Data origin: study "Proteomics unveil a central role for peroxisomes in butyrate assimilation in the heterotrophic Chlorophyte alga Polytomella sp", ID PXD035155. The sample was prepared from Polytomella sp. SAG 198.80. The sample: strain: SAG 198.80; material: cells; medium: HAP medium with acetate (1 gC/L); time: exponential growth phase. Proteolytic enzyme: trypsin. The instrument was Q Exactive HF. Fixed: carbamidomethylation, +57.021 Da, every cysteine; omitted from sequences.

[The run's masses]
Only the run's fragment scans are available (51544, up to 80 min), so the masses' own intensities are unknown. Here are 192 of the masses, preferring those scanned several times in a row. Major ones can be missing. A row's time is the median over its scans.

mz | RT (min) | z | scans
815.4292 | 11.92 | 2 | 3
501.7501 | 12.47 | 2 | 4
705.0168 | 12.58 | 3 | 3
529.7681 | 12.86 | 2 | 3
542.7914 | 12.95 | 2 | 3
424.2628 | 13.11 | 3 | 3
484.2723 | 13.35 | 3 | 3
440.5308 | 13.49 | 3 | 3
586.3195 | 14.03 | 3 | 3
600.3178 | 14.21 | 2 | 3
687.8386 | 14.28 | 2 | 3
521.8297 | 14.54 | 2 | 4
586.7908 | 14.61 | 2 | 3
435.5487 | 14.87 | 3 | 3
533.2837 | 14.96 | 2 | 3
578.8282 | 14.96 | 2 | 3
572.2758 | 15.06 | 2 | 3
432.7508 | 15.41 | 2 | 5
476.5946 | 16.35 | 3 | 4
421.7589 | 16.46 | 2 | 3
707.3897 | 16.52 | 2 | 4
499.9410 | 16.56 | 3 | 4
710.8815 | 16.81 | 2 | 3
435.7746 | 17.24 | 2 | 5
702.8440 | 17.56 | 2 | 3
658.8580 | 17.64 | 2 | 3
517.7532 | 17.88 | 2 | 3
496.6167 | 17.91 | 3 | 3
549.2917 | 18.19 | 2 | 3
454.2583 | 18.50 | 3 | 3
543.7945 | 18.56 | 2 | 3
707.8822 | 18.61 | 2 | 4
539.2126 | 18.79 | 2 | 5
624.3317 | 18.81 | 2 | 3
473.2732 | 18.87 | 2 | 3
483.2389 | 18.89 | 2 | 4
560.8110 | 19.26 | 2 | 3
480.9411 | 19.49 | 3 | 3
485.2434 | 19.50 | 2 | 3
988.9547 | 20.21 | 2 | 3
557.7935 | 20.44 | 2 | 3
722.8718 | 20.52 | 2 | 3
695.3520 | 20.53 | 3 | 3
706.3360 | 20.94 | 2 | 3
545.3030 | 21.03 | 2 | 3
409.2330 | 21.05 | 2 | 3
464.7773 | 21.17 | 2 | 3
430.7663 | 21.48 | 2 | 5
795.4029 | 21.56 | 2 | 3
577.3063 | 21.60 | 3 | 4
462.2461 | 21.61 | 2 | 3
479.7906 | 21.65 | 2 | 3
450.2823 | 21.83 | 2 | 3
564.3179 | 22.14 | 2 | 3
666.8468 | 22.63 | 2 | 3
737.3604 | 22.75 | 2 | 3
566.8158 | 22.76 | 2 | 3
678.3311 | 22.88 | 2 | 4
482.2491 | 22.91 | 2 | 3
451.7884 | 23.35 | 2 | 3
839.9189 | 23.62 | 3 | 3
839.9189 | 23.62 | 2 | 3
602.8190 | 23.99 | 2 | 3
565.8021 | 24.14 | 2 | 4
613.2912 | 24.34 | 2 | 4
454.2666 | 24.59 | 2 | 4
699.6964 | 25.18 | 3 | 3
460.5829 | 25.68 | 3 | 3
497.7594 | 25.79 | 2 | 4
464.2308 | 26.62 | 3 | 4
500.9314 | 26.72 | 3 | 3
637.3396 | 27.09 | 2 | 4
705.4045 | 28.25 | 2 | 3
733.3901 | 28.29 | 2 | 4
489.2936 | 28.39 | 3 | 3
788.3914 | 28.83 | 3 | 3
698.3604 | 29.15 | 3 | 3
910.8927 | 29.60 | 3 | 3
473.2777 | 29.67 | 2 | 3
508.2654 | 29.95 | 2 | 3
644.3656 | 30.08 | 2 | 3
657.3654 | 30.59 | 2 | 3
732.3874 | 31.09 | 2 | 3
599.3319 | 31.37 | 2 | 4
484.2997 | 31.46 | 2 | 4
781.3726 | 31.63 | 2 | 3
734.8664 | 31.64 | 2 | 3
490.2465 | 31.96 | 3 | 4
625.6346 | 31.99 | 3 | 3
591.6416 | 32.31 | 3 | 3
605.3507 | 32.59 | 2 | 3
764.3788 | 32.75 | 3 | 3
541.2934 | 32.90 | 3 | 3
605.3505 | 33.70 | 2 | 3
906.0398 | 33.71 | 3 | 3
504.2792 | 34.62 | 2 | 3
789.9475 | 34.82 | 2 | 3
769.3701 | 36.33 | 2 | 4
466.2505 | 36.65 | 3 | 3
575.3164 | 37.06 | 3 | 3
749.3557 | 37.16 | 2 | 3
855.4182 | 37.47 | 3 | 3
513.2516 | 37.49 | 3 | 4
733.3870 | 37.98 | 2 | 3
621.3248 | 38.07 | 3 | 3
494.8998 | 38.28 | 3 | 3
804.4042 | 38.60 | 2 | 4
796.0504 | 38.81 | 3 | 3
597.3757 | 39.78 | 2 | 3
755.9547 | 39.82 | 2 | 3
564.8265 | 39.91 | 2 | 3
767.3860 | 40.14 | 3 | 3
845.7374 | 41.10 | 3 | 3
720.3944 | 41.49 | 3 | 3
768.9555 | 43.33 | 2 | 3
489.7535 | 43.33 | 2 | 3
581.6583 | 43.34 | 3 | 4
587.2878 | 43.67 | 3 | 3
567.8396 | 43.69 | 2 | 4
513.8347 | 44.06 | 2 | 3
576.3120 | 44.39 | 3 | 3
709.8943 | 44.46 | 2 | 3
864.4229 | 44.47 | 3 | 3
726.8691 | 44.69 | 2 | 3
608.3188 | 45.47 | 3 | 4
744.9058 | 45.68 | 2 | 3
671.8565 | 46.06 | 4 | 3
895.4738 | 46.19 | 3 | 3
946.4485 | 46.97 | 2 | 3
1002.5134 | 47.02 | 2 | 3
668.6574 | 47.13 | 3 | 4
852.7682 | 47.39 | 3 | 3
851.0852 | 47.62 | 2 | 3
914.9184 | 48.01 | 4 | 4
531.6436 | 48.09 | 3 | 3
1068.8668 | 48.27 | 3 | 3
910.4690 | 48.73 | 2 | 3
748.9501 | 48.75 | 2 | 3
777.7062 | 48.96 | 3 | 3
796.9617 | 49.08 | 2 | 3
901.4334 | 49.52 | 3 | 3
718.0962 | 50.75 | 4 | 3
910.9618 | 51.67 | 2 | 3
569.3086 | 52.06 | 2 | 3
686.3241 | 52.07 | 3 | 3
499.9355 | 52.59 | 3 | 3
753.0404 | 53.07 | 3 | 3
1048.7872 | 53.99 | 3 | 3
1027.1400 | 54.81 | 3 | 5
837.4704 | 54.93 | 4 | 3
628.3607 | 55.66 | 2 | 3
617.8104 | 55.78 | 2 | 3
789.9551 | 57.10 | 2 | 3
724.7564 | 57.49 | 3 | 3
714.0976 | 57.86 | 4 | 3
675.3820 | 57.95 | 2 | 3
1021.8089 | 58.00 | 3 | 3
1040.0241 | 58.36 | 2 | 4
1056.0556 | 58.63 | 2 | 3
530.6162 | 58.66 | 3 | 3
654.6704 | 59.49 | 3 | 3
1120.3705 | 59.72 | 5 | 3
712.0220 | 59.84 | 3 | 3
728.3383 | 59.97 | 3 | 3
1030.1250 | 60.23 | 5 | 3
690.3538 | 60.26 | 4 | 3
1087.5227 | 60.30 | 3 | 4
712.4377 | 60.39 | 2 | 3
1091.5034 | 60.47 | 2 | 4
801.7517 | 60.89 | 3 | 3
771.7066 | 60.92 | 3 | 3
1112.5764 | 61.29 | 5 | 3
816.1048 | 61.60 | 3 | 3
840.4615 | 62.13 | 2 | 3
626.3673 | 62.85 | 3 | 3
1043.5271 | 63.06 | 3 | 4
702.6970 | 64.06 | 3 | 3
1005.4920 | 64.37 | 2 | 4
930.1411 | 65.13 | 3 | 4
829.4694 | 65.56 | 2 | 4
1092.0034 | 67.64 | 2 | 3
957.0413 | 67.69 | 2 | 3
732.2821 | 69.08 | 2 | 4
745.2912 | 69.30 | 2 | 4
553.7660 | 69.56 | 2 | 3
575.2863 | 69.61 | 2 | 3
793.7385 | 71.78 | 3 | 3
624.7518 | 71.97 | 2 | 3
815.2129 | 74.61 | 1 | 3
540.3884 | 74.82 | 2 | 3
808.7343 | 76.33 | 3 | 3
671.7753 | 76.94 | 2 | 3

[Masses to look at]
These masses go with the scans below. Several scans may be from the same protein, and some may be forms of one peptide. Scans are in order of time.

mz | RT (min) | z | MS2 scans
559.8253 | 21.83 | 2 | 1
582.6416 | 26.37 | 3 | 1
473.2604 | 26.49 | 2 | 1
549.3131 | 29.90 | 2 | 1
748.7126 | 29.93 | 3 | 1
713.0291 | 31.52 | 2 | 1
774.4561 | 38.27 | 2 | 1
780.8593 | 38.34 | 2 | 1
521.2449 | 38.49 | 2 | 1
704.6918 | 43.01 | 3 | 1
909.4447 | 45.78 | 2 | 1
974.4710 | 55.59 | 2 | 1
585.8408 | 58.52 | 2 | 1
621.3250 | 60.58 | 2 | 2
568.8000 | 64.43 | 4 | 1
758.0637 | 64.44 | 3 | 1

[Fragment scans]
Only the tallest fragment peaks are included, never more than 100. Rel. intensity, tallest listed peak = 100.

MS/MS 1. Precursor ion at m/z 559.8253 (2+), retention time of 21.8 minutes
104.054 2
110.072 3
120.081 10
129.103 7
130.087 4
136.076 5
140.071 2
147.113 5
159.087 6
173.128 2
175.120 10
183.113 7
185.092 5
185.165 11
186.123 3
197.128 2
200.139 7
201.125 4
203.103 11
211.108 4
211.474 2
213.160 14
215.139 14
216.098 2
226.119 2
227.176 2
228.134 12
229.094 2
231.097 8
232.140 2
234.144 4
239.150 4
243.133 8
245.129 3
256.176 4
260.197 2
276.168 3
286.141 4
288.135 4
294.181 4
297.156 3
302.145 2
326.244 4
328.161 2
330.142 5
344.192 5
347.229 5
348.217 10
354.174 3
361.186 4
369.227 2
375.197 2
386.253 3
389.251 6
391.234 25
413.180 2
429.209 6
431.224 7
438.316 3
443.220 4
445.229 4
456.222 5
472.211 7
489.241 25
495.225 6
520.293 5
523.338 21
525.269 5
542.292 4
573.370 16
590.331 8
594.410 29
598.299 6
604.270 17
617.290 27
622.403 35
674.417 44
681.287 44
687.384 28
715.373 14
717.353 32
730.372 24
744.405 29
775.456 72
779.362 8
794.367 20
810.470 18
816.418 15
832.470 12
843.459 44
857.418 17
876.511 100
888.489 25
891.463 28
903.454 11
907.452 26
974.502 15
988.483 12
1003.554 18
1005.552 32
Match: LETTTALLTR, 0.99
Peak annotations: 175.120 -> y(1), 215.139 -> a(2), 243.133 -> b(2), 276.168 -> y(2), 389.251 -> y(3), 445.229 -> b(4), 573.370 -> y(5), 674.417 -> y(6), 775.456 -> y(7), 876.511 -> y(8), 1005.552 -> y(9)

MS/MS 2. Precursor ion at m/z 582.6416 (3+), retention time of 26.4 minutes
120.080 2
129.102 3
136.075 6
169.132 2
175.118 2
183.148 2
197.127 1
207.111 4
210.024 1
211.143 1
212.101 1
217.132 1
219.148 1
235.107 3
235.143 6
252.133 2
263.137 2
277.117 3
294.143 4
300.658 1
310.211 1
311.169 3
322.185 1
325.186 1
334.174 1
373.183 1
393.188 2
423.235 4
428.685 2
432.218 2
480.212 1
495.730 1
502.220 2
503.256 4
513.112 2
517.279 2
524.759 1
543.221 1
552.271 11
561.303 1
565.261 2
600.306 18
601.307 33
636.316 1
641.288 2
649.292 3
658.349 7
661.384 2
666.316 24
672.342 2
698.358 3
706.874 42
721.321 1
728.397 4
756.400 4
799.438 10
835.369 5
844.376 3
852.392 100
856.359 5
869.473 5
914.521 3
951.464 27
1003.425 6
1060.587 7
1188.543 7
Match: AYVPIVLEQTDRGER, 0.99
Peak annotations: 136.075 -> imm Y, 175.118 -> y(1), 207.111 -> a(2), 235.107 -> b(2), 310.211 -> int VPI, 334.174 -> b(3), 373.183 -> int TDR, 495.730 -> y(8)^2, 517.279 -> y(4), 552.271 -> y(9)^2, 658.349 -> y(11)^2, 698.358 -> y(12)-NH3^2, 706.874 -> y(12)^2, 756.400 -> y(13)^2, 844.376 -> y(7)-NH3

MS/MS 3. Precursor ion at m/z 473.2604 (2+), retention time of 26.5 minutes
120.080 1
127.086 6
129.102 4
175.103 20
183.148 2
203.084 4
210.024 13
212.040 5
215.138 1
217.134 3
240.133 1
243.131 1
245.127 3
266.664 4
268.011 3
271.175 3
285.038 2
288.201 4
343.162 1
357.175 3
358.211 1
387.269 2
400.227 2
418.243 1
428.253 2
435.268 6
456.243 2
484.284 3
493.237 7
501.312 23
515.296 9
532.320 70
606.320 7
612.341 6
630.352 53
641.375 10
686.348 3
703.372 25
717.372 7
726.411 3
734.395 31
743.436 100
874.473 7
Match: AMLENVLR, 0.99
Peak annotations: 203.084 -> b(2), 215.138 -> int LE-CO, 243.131 -> int LE, 271.175 -> y(2)-NH3, 288.201 -> y(2), 357.175 -> int LEN, 387.269 -> y(3), 456.243 -> int LENV, 484.284 -> y(4)-NH3, 501.312 -> y(4), 612.341 -> y(5)-H2O, 630.352 -> y(5), 726.411 -> y(6)-NH3, 743.436 -> y(6), 874.473 -> y(7)

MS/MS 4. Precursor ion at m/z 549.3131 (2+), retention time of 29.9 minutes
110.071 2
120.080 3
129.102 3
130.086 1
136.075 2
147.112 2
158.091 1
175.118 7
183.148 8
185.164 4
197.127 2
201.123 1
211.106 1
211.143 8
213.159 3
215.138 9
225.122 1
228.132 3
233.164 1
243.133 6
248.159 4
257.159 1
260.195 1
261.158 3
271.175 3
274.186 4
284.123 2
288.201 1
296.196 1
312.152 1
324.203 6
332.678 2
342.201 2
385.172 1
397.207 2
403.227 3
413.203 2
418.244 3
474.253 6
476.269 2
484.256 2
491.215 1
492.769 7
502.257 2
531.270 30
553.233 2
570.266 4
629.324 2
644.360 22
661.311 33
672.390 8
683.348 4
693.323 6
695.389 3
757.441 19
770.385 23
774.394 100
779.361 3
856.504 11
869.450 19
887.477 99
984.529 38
Match: LPLLEEEVR, 0.99
Peak annotations: 158.091 -> y(1)-NH3, 175.118 -> y(1), 183.148 -> a(2), 211.143 -> b(2), 257.159 -> y(2)-NH3, 274.186 -> y(2), 403.227 -> y(3), 484.256 -> y(8)-NH3^2, 492.769 -> y(8)^2, 661.311 -> y(5), 695.389 -> b(6), 774.394 -> y(6), 887.477 -> y(7), 984.529 -> y(8)
Likely also present: ELVLLGPETK/2 at m/z 549.82, with 147.112 -> y(1), 243.133 -> b(2), 248.159 -> y(2), 342.201 -> b(3), 474.253 -> y(4), 531.270 -> y(5), 644.360 -> y(6), 757.441 -> y(7), 856.504 -> y(8)

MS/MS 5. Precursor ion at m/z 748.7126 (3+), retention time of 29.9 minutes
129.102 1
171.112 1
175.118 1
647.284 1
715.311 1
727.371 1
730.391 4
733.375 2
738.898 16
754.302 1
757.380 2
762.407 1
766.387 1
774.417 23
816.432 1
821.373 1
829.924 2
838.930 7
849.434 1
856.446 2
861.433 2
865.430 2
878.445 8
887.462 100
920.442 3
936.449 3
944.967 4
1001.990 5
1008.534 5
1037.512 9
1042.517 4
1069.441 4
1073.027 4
Match: VAANDPEAPTNRPAIFLYER, 0.99
Peak annotations: 171.112 -> b(2), 175.118 -> y(1), 727.371 -> y(5), 730.391 -> y(12)-NH3^2, 738.898 -> y(12)^2, 774.417 -> y(13)^2, 829.924 -> y(14)-H2O^2, 838.930 -> y(14)^2, 878.445 -> y(15)-H2O^2, 887.462 -> y(15)^2, 936.449 -> y(16)-NH3^2, 944.967 -> y(16)^2, 1001.990 -> y(17)^2, 1008.534 -> y(8), 1037.512 -> y(18)^2, 1073.027 -> y(19)^2

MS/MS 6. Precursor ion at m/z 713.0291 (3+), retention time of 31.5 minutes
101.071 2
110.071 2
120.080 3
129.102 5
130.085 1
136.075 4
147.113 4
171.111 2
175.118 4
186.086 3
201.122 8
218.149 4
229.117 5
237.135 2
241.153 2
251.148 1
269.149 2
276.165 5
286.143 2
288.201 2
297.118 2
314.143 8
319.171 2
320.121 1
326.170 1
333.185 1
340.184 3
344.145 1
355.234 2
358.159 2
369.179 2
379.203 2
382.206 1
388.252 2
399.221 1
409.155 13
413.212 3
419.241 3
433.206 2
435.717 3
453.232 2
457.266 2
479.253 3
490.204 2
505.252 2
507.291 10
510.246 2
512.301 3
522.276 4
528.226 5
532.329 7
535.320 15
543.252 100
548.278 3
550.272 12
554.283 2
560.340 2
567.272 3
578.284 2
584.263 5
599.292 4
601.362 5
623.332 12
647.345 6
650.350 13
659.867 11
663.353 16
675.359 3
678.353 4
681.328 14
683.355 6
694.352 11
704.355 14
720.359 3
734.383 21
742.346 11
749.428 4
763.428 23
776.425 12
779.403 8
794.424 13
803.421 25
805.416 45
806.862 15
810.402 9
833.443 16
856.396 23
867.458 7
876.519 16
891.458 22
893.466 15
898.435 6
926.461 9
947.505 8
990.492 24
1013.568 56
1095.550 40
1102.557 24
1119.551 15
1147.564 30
Match: IMLHQPLGGAEGQASDIMIR, 0.99
Peak annotations: 101.071 -> imm Q, 110.071 -> imm H, 175.118 -> y(1), 288.201 -> y(2), 419.241 -> y(3), 532.329 -> y(4), 623.332 -> b(5), 647.345 -> y(5), 734.383 -> y(6), 805.416 -> y(7), 947.505 -> b(9), 990.492 -> y(9), 1119.551 -> y(10), 1147.564 -> b(11)
Likely also present: ANQVHIIDFGLAK/2 at m/z 713.39, with 147.113 -> y(1), 186.086 -> b(2), 218.149 -> y(2), 314.143 -> b(3), 388.252 -> y(4), 413.212 -> b(4), 535.320 -> y(5), 550.272 -> b(5), 650.350 -> y(6), 663.353 -> b(6), 763.428 -> y(7), 876.519 -> y(8), 891.458 -> b(8), 1013.568 -> y(9), 1095.550 -> b(10)

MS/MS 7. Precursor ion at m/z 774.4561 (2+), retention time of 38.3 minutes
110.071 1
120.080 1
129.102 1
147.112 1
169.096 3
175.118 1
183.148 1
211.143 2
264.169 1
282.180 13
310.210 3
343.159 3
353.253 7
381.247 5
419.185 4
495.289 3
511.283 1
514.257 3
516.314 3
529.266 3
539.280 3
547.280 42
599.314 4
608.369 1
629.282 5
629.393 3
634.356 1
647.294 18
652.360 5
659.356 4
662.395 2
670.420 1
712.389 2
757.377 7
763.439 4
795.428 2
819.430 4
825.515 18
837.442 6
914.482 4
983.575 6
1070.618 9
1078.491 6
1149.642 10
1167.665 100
Match: APLVPSGTPVINALAK, 0.99
Peak annotations: 129.102 -> y(1)-H2O, 147.112 -> y(1), 169.096 -> b(2), 183.148 -> int PL-CO, 211.143 -> int PL, 264.169 -> b(3)-H2O, 282.180 -> b(3), 310.210 -> int PLV, 343.159 -> int PSGT, 353.253 -> a(4), 381.247 -> b(4), 495.289 -> int PVINA, 516.314 -> y(5), 539.280 -> int PSGTPV, 608.369 -> int PVINAL, 629.393 -> y(6), 825.515 -> y(8), 983.575 -> y(10), 1070.618 -> y(11), 1167.665 -> y(12)

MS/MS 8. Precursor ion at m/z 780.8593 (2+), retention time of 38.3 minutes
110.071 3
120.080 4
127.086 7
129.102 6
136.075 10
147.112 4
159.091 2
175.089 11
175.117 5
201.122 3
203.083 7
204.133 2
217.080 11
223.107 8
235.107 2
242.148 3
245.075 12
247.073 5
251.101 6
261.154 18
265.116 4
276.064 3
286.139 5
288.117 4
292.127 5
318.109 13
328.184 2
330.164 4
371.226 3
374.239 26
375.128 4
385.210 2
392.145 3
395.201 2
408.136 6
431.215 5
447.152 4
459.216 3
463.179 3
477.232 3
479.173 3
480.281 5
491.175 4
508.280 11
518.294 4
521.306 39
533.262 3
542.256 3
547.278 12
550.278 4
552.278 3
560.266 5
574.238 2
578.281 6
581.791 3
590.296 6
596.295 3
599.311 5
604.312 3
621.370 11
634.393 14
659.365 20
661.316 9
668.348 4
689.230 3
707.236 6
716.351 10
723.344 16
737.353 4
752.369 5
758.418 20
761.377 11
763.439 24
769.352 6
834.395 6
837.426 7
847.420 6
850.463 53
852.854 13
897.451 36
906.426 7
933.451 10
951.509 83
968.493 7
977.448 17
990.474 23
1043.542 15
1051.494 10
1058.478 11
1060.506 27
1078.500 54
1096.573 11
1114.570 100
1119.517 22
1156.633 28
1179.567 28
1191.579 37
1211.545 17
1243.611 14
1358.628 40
Match: AMDEYTSEIFLGGK, 0.99
Peak annotations: 120.080 -> imm F, 129.102 -> y(1)-H2O, 136.075 -> imm Y, 147.112 -> y(1), 175.089 -> a(2), 203.083 -> b(2), 204.133 -> y(2), 261.154 -> y(3), 318.109 -> b(3), 330.164 -> int SEI, 374.239 -> y(4), 408.136 -> int DEY, 447.152 -> b(4), 477.232 -> int SEIF, 521.306 -> y(5), 634.393 -> y(6), 763.439 -> y(7), 850.463 -> y(8), 951.509 -> y(9), 1096.573 -> y(10)-H2O, 1114.570 -> y(10), 1243.611 -> y(11), 1358.628 -> y(12)

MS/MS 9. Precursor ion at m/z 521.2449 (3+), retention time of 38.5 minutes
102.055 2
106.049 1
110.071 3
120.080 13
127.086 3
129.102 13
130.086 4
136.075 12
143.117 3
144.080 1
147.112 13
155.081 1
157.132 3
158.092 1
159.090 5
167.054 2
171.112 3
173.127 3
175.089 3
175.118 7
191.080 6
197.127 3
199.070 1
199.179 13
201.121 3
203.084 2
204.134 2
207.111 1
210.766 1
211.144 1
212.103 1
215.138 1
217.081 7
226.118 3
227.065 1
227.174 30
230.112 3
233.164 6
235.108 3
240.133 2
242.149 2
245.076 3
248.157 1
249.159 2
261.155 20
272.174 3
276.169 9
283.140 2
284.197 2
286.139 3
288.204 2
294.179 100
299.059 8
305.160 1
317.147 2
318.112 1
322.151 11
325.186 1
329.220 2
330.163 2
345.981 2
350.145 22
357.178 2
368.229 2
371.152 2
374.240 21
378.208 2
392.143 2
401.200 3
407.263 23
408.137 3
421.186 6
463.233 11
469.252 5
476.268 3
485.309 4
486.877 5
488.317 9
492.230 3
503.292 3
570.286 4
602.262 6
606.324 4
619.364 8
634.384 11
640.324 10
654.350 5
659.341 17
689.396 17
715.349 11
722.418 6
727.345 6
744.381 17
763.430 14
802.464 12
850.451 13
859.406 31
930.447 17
Match: AMDEYTSEIFLGGK at M+1, 0.99
Peak annotations: 102.055 -> imm E, 120.080 -> imm F, 129.102 -> y(1)-H2O, 130.086 -> y(1)-NH3, 136.075 -> imm Y, 147.112 -> y(1), 175.089 -> a(2), 203.084 -> b(2), 204.134 -> y(2), 261.155 -> y(3), 318.112 -> b(3), 374.240 -> y(4), 476.268 -> y(9)^2, 634.384 -> y(6), 763.430 -> y(7), 850.451 -> y(8)

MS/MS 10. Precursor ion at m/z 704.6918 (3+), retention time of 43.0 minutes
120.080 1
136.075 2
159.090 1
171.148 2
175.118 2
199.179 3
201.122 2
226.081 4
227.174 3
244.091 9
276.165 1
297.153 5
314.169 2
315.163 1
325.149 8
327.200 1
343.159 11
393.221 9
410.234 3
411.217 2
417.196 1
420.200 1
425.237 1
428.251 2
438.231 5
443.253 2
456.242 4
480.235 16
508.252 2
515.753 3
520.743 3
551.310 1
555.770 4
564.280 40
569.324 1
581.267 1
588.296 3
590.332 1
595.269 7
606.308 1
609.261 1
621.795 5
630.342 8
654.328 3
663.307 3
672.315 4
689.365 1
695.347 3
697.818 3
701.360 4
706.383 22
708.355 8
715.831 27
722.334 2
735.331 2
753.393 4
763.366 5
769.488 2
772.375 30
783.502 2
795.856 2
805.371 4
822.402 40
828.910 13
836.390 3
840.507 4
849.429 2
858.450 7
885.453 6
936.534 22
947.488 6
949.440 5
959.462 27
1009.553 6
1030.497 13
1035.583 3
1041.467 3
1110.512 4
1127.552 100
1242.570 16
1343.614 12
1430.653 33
Match: ENVLIISTDPAHNLSDAFR, 0.99
Peak annotations: 120.080 -> imm F, 175.118 -> y(1), 199.179 -> int LI-CO, 201.122 -> int IS, 226.081 -> b(2)-H2O, 227.174 -> int LI, 244.091 -> b(2), 315.163 -> a(3), 325.149 -> b(3)-H2O, 327.200 -> int NVL, 343.159 -> b(3), 393.221 -> y(3), 417.196 -> int ISTD, 438.231 -> b(4)-H2O, 456.242 -> b(4), 480.235 -> y(8)^2, 508.252 -> y(4), 515.753 -> y(9)^2, 551.310 -> b(5)-H2O, 555.770 -> y(10)-NH3^2, 564.280 -> y(10)^2, 569.324 -> b(5), 621.795 -> y(11)^2, 663.307 -> y(12)-H2O^2, 672.315 -> y(12)^2, 708.355 -> y(6), 715.831 -> y(13)^2, 763.366 -> y(14)-H2O^2, 772.375 -> y(14)^2, 805.371 -> y(7)-NH3, 822.402 -> y(7), 828.910 -> y(15)^2, 885.453 -> y(16)^2, 959.462 -> y(8), 1030.497 -> y(9), 1110.512 -> y(10)-NH3, 1127.552 -> y(10), 1242.570 -> y(11), 1343.614 -> y(12), 1430.653 -> y(13)

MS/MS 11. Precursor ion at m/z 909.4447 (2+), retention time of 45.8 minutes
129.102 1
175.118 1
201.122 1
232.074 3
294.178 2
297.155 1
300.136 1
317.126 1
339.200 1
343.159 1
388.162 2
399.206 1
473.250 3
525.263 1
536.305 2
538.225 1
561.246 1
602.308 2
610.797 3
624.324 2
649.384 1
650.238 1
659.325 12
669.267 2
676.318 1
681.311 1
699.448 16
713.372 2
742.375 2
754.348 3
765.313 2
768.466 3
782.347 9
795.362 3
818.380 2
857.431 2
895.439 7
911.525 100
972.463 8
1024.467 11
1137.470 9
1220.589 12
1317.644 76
Match: ACVGLPPDNNMLLEFK, 0.90
Peak annotations: 129.102 -> y(1)-H2O, 232.074 -> b(2), 294.178 -> y(2), 317.126 -> int CVG, 388.162 -> b(4), 536.305 -> y(4), 538.225 -> int PPDNN, 610.797 -> y(10)^2, 649.384 -> y(5), 659.325 -> y(11)^2, 1220.589 -> y(10), 1317.644 -> y(11)

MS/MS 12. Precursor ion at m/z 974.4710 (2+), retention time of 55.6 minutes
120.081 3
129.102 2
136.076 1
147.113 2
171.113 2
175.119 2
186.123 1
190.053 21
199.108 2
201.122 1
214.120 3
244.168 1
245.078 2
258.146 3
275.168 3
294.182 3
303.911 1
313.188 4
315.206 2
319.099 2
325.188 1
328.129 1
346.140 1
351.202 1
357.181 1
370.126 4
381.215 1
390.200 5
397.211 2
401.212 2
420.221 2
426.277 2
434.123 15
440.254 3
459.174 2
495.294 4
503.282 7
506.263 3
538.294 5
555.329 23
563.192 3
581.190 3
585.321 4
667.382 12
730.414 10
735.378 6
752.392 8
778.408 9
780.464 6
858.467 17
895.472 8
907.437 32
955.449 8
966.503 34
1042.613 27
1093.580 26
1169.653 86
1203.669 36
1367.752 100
Match: (ac)-M(ox)EDFPTPTLQNILDQK, 0.99
Peak annotations: 120.081 -> imm F, 129.102 -> y(1)-H2O, 147.113 -> y(1), 171.113 -> int PT-CO, 190.053 -> b(1), 199.108 -> int PT, 245.078 -> int ED, 258.146 -> y(2)-NH3, 275.168 -> y(2), 319.099 -> b(2), 370.126 -> b(3)-CH4SO, 390.200 -> y(3), 397.211 -> int PTPT, 434.123 -> b(3), 503.282 -> y(4), 581.190 -> b(4), 730.414 -> y(6), 858.467 -> y(7), 1169.653 -> y(10), 1367.752 -> y(12)

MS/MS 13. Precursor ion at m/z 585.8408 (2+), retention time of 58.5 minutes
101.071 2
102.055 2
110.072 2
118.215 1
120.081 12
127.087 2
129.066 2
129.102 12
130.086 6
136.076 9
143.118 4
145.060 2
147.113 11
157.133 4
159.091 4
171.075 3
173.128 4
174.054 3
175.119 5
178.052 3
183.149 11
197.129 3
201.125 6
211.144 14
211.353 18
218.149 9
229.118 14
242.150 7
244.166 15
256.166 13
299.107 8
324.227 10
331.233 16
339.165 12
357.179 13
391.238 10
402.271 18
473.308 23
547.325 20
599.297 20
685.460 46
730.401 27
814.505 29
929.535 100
Match: GALDEVLAALAK, 0.99
Peak annotations: 101.071 -> a(2), 102.055 -> imm E, 129.066 -> b(2), 129.102 -> y(1)-H2O, 130.086 -> y(1)-NH3, 147.113 -> y(1), 201.125 -> y(2)-NH3, 218.149 -> y(2), 229.118 -> int LD, 242.150 -> b(3), 256.166 -> int LAA, 331.233 -> y(3), 339.165 -> b(4)-H2O, 357.179 -> b(4), 402.271 -> y(4), 473.308 -> y(5), 685.460 -> y(7), 814.505 -> y(8), 929.535 -> y(9)

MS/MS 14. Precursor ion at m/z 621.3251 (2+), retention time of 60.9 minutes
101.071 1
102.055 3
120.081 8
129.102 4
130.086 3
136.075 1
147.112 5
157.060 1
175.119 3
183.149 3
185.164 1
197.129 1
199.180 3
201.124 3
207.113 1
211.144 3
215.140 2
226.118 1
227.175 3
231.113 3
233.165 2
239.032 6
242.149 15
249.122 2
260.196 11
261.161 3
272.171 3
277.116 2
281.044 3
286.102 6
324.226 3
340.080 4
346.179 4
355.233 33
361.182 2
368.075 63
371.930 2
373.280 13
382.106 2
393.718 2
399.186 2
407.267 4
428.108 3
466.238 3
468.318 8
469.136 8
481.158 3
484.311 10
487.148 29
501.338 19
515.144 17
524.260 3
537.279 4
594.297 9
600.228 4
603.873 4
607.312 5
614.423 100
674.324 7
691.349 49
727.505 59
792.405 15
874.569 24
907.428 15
Match: no confident match

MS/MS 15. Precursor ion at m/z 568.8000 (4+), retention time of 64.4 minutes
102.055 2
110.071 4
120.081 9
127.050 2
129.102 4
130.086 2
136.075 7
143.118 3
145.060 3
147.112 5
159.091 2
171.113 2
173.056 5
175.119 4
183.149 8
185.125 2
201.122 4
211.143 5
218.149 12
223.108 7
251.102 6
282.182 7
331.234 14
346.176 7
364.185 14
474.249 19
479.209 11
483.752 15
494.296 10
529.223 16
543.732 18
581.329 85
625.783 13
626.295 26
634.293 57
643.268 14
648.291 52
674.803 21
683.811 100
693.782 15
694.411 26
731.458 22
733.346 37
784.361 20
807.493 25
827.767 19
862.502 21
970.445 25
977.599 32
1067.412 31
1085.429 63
Match: DGESAFHGFHPIAVLLSYLAK, 0.99
Peak annotations: 102.055 -> imm E, 110.071 -> imm H, 120.081 -> imm F, 129.102 -> y(1)-H2O, 130.086 -> y(1)-NH3, 136.075 -> imm Y, 143.118 -> int AV-CO, 145.060 -> a(2), 147.112 -> y(1), 171.113 -> int AV, 173.056 -> b(2), 183.149 -> int PI-CO, 201.122 -> y(2)-NH3, 211.143 -> int PI, 218.149 -> y(2), 223.108 -> int SY-CO, 251.102 -> int SY, 282.182 -> int PIA, 331.234 -> y(3), 346.176 -> int LSY-H2O, 364.185 -> int LSY, 494.296 -> y(4), 581.329 -> y(5), 648.291 -> b(12)^2, 674.803 -> b(13)-H2O^2, 683.811 -> b(13)^2, 694.411 -> y(6), 733.346 -> b(14)^2, 807.493 -> y(7), 977.599 -> y(9), 1085.429 -> b(10)

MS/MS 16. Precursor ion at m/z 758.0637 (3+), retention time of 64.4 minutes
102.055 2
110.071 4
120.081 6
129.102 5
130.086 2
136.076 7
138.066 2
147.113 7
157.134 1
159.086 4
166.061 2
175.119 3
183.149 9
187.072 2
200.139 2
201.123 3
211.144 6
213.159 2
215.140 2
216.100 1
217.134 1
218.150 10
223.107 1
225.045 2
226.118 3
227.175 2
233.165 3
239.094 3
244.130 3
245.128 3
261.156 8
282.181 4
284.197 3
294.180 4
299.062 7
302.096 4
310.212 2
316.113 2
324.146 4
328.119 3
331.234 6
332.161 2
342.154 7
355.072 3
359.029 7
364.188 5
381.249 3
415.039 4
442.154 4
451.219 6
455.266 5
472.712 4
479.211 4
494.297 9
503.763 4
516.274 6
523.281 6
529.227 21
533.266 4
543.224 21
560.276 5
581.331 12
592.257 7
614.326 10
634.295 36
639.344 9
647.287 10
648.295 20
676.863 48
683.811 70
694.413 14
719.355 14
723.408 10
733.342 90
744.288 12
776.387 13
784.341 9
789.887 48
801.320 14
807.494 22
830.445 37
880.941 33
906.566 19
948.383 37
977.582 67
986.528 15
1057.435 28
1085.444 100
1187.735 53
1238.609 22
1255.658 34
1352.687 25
Same neutral mass as scan 15, at another charge and at about the same time. Shared peaks include that scan's b(14)^2, y(1), y(2), y(3), y(4), y(5), y(6) and y(7).
Match: DGESAFHGFHPIAVLLSYLAK, 0.99
Peak annotations: 102.055 -> imm E, 110.071 -> imm H, 120.081 -> imm F, 129.102 -> y(1)-H2O, 130.086 -> y(1)-NH3, 136.076 -> imm Y, 147.113 -> y(1), 183.149 -> int PI-CO, 187.072 -> int GE, 200.139 -> y(2)-H2O, 201.123 -> y(2)-NH3, 211.144 -> int PI, 213.159 -> int VL, 218.150 -> y(2), 227.175 -> int LL, 282.181 -> int PIA, 284.197 -> int IAV, 302.096 -> b(3), 331.234 -> y(3), 342.154 -> int FHG, 364.188 -> int LSY, 381.249 -> int PIAV, 442.154 -> b(5)-H2O, 479.211 -> int HGFH, 494.297 -> y(4), 543.224 -> b(10)^2, 581.331 -> y(5), 648.295 -> b(12)^2, 683.811 -> b(13)^2, 694.413 -> y(6), 733.342 -> b(14)^2, 744.288 -> b(7), 789.887 -> b(15)^2, 801.320 -> b(8), 807.494 -> y(7), 880.941 -> b(17)-H2O^2, 906.566 -> y(8), 948.383 -> b(9), 1085.444 -> b(10), 1187.735 -> y(11)

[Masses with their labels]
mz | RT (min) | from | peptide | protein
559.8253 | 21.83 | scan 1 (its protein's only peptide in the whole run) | LETTTALLTR | Exportin-7/Ran-binding protein 17 TPR repeats domain-containing protein (A0A7S0UUX3) (rests on one peptide)
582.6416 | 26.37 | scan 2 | AYVPIVLEQTDRGER | ATP-dependent Clp protease proteolytic subunit (A0A7S0VFV7)
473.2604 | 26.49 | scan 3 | AMLENVLR | inositol-3-phosphate synthase (A0A7S0VHK9)
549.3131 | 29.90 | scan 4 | LPLLEEEVR | ArsA/GET3 Anion-transporting ATPase-like domain-containing protein (A0A7S0UTW4)
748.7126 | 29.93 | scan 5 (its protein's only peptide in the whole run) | VAANDPEAPTNRPAIFLYER | ELP1 first N-terminal beta-propeller domain-containing protein (A0A7S0VCW6) (rests on one peptide)
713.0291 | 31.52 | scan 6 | IMLHQPLGGAEGQASDIMIR | ATP-dependent Clp protease proteolytic subunit (A0A7S0VFV7)
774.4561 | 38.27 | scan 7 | APLVPSGTPVINALAK | inositol-3-phosphate synthase (A0A7S0VHK9)
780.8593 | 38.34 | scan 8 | AMDEYTSEIFLGGK | inositol-3-phosphate synthase (A0A7S0VHK9)
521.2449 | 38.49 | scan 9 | AMDEYTSEIFLGGK at M+1 | inositol-3-phosphate synthase (A0A7S0VHK9)
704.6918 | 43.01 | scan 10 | ENVLIISTDPAHNLSDAFR | ArsA/GET3 Anion-transporting ATPase-like domain-containing protein (A0A7S0UTW4)
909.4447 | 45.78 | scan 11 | ACVGLPPDNNMLLEFK | inositol-3-phosphate synthase (A0A7S0VHK9)
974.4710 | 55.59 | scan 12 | (ac)-M(ox)EDFPTPTLQNILDQK | ArsA/GET3 Anion-transporting ATPase-like domain-containing protein (A0A7S0UTW4)
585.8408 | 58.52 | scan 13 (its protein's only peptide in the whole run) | GALDEVLAALAK | Uncharacterized protein (A0A7S0UQY3) (rests on one peptide)
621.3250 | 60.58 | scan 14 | no label | -
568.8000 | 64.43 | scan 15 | DGESAFHGFHPIAVLLSYLAK | inositol-3-phosphate synthase (A0A7S0VHK9)
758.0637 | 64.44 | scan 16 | DGESAFHGFHPIAVLLSYLAK | inositol-3-phosphate synthase (A0A7S0VHK9)

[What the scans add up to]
- Scans 2 and 6: 2 peptides of ATP-dependent Clp protease proteolytic subunit (PPAR00522_LOCUS18045, A0A7S0VFV7, Polytomella parva). These scans cover residues 45-59 and 163-182 of its 277 residues.
- Scans 3, 7, 8, 9, 11, 15 and 16: 5 peptides of inositol-3-phosphate synthase (PPAR00522_LOCUS19933, A0A7S0VHK9, Polytomella parva). These scans cover residues 395-408, 445-481 and 484-507 of its 508 residues.
- Scans 4, 10 and 12: 3 peptides of ArsA/GET3 Anion-transporting ATPase-like domain-containing protein (PPAR00522_LOCUS7764, A0A7S0UTW4, Polytomella parva). These scans cover residues 1-16, 47-65 and 296-304 of its 353 residues.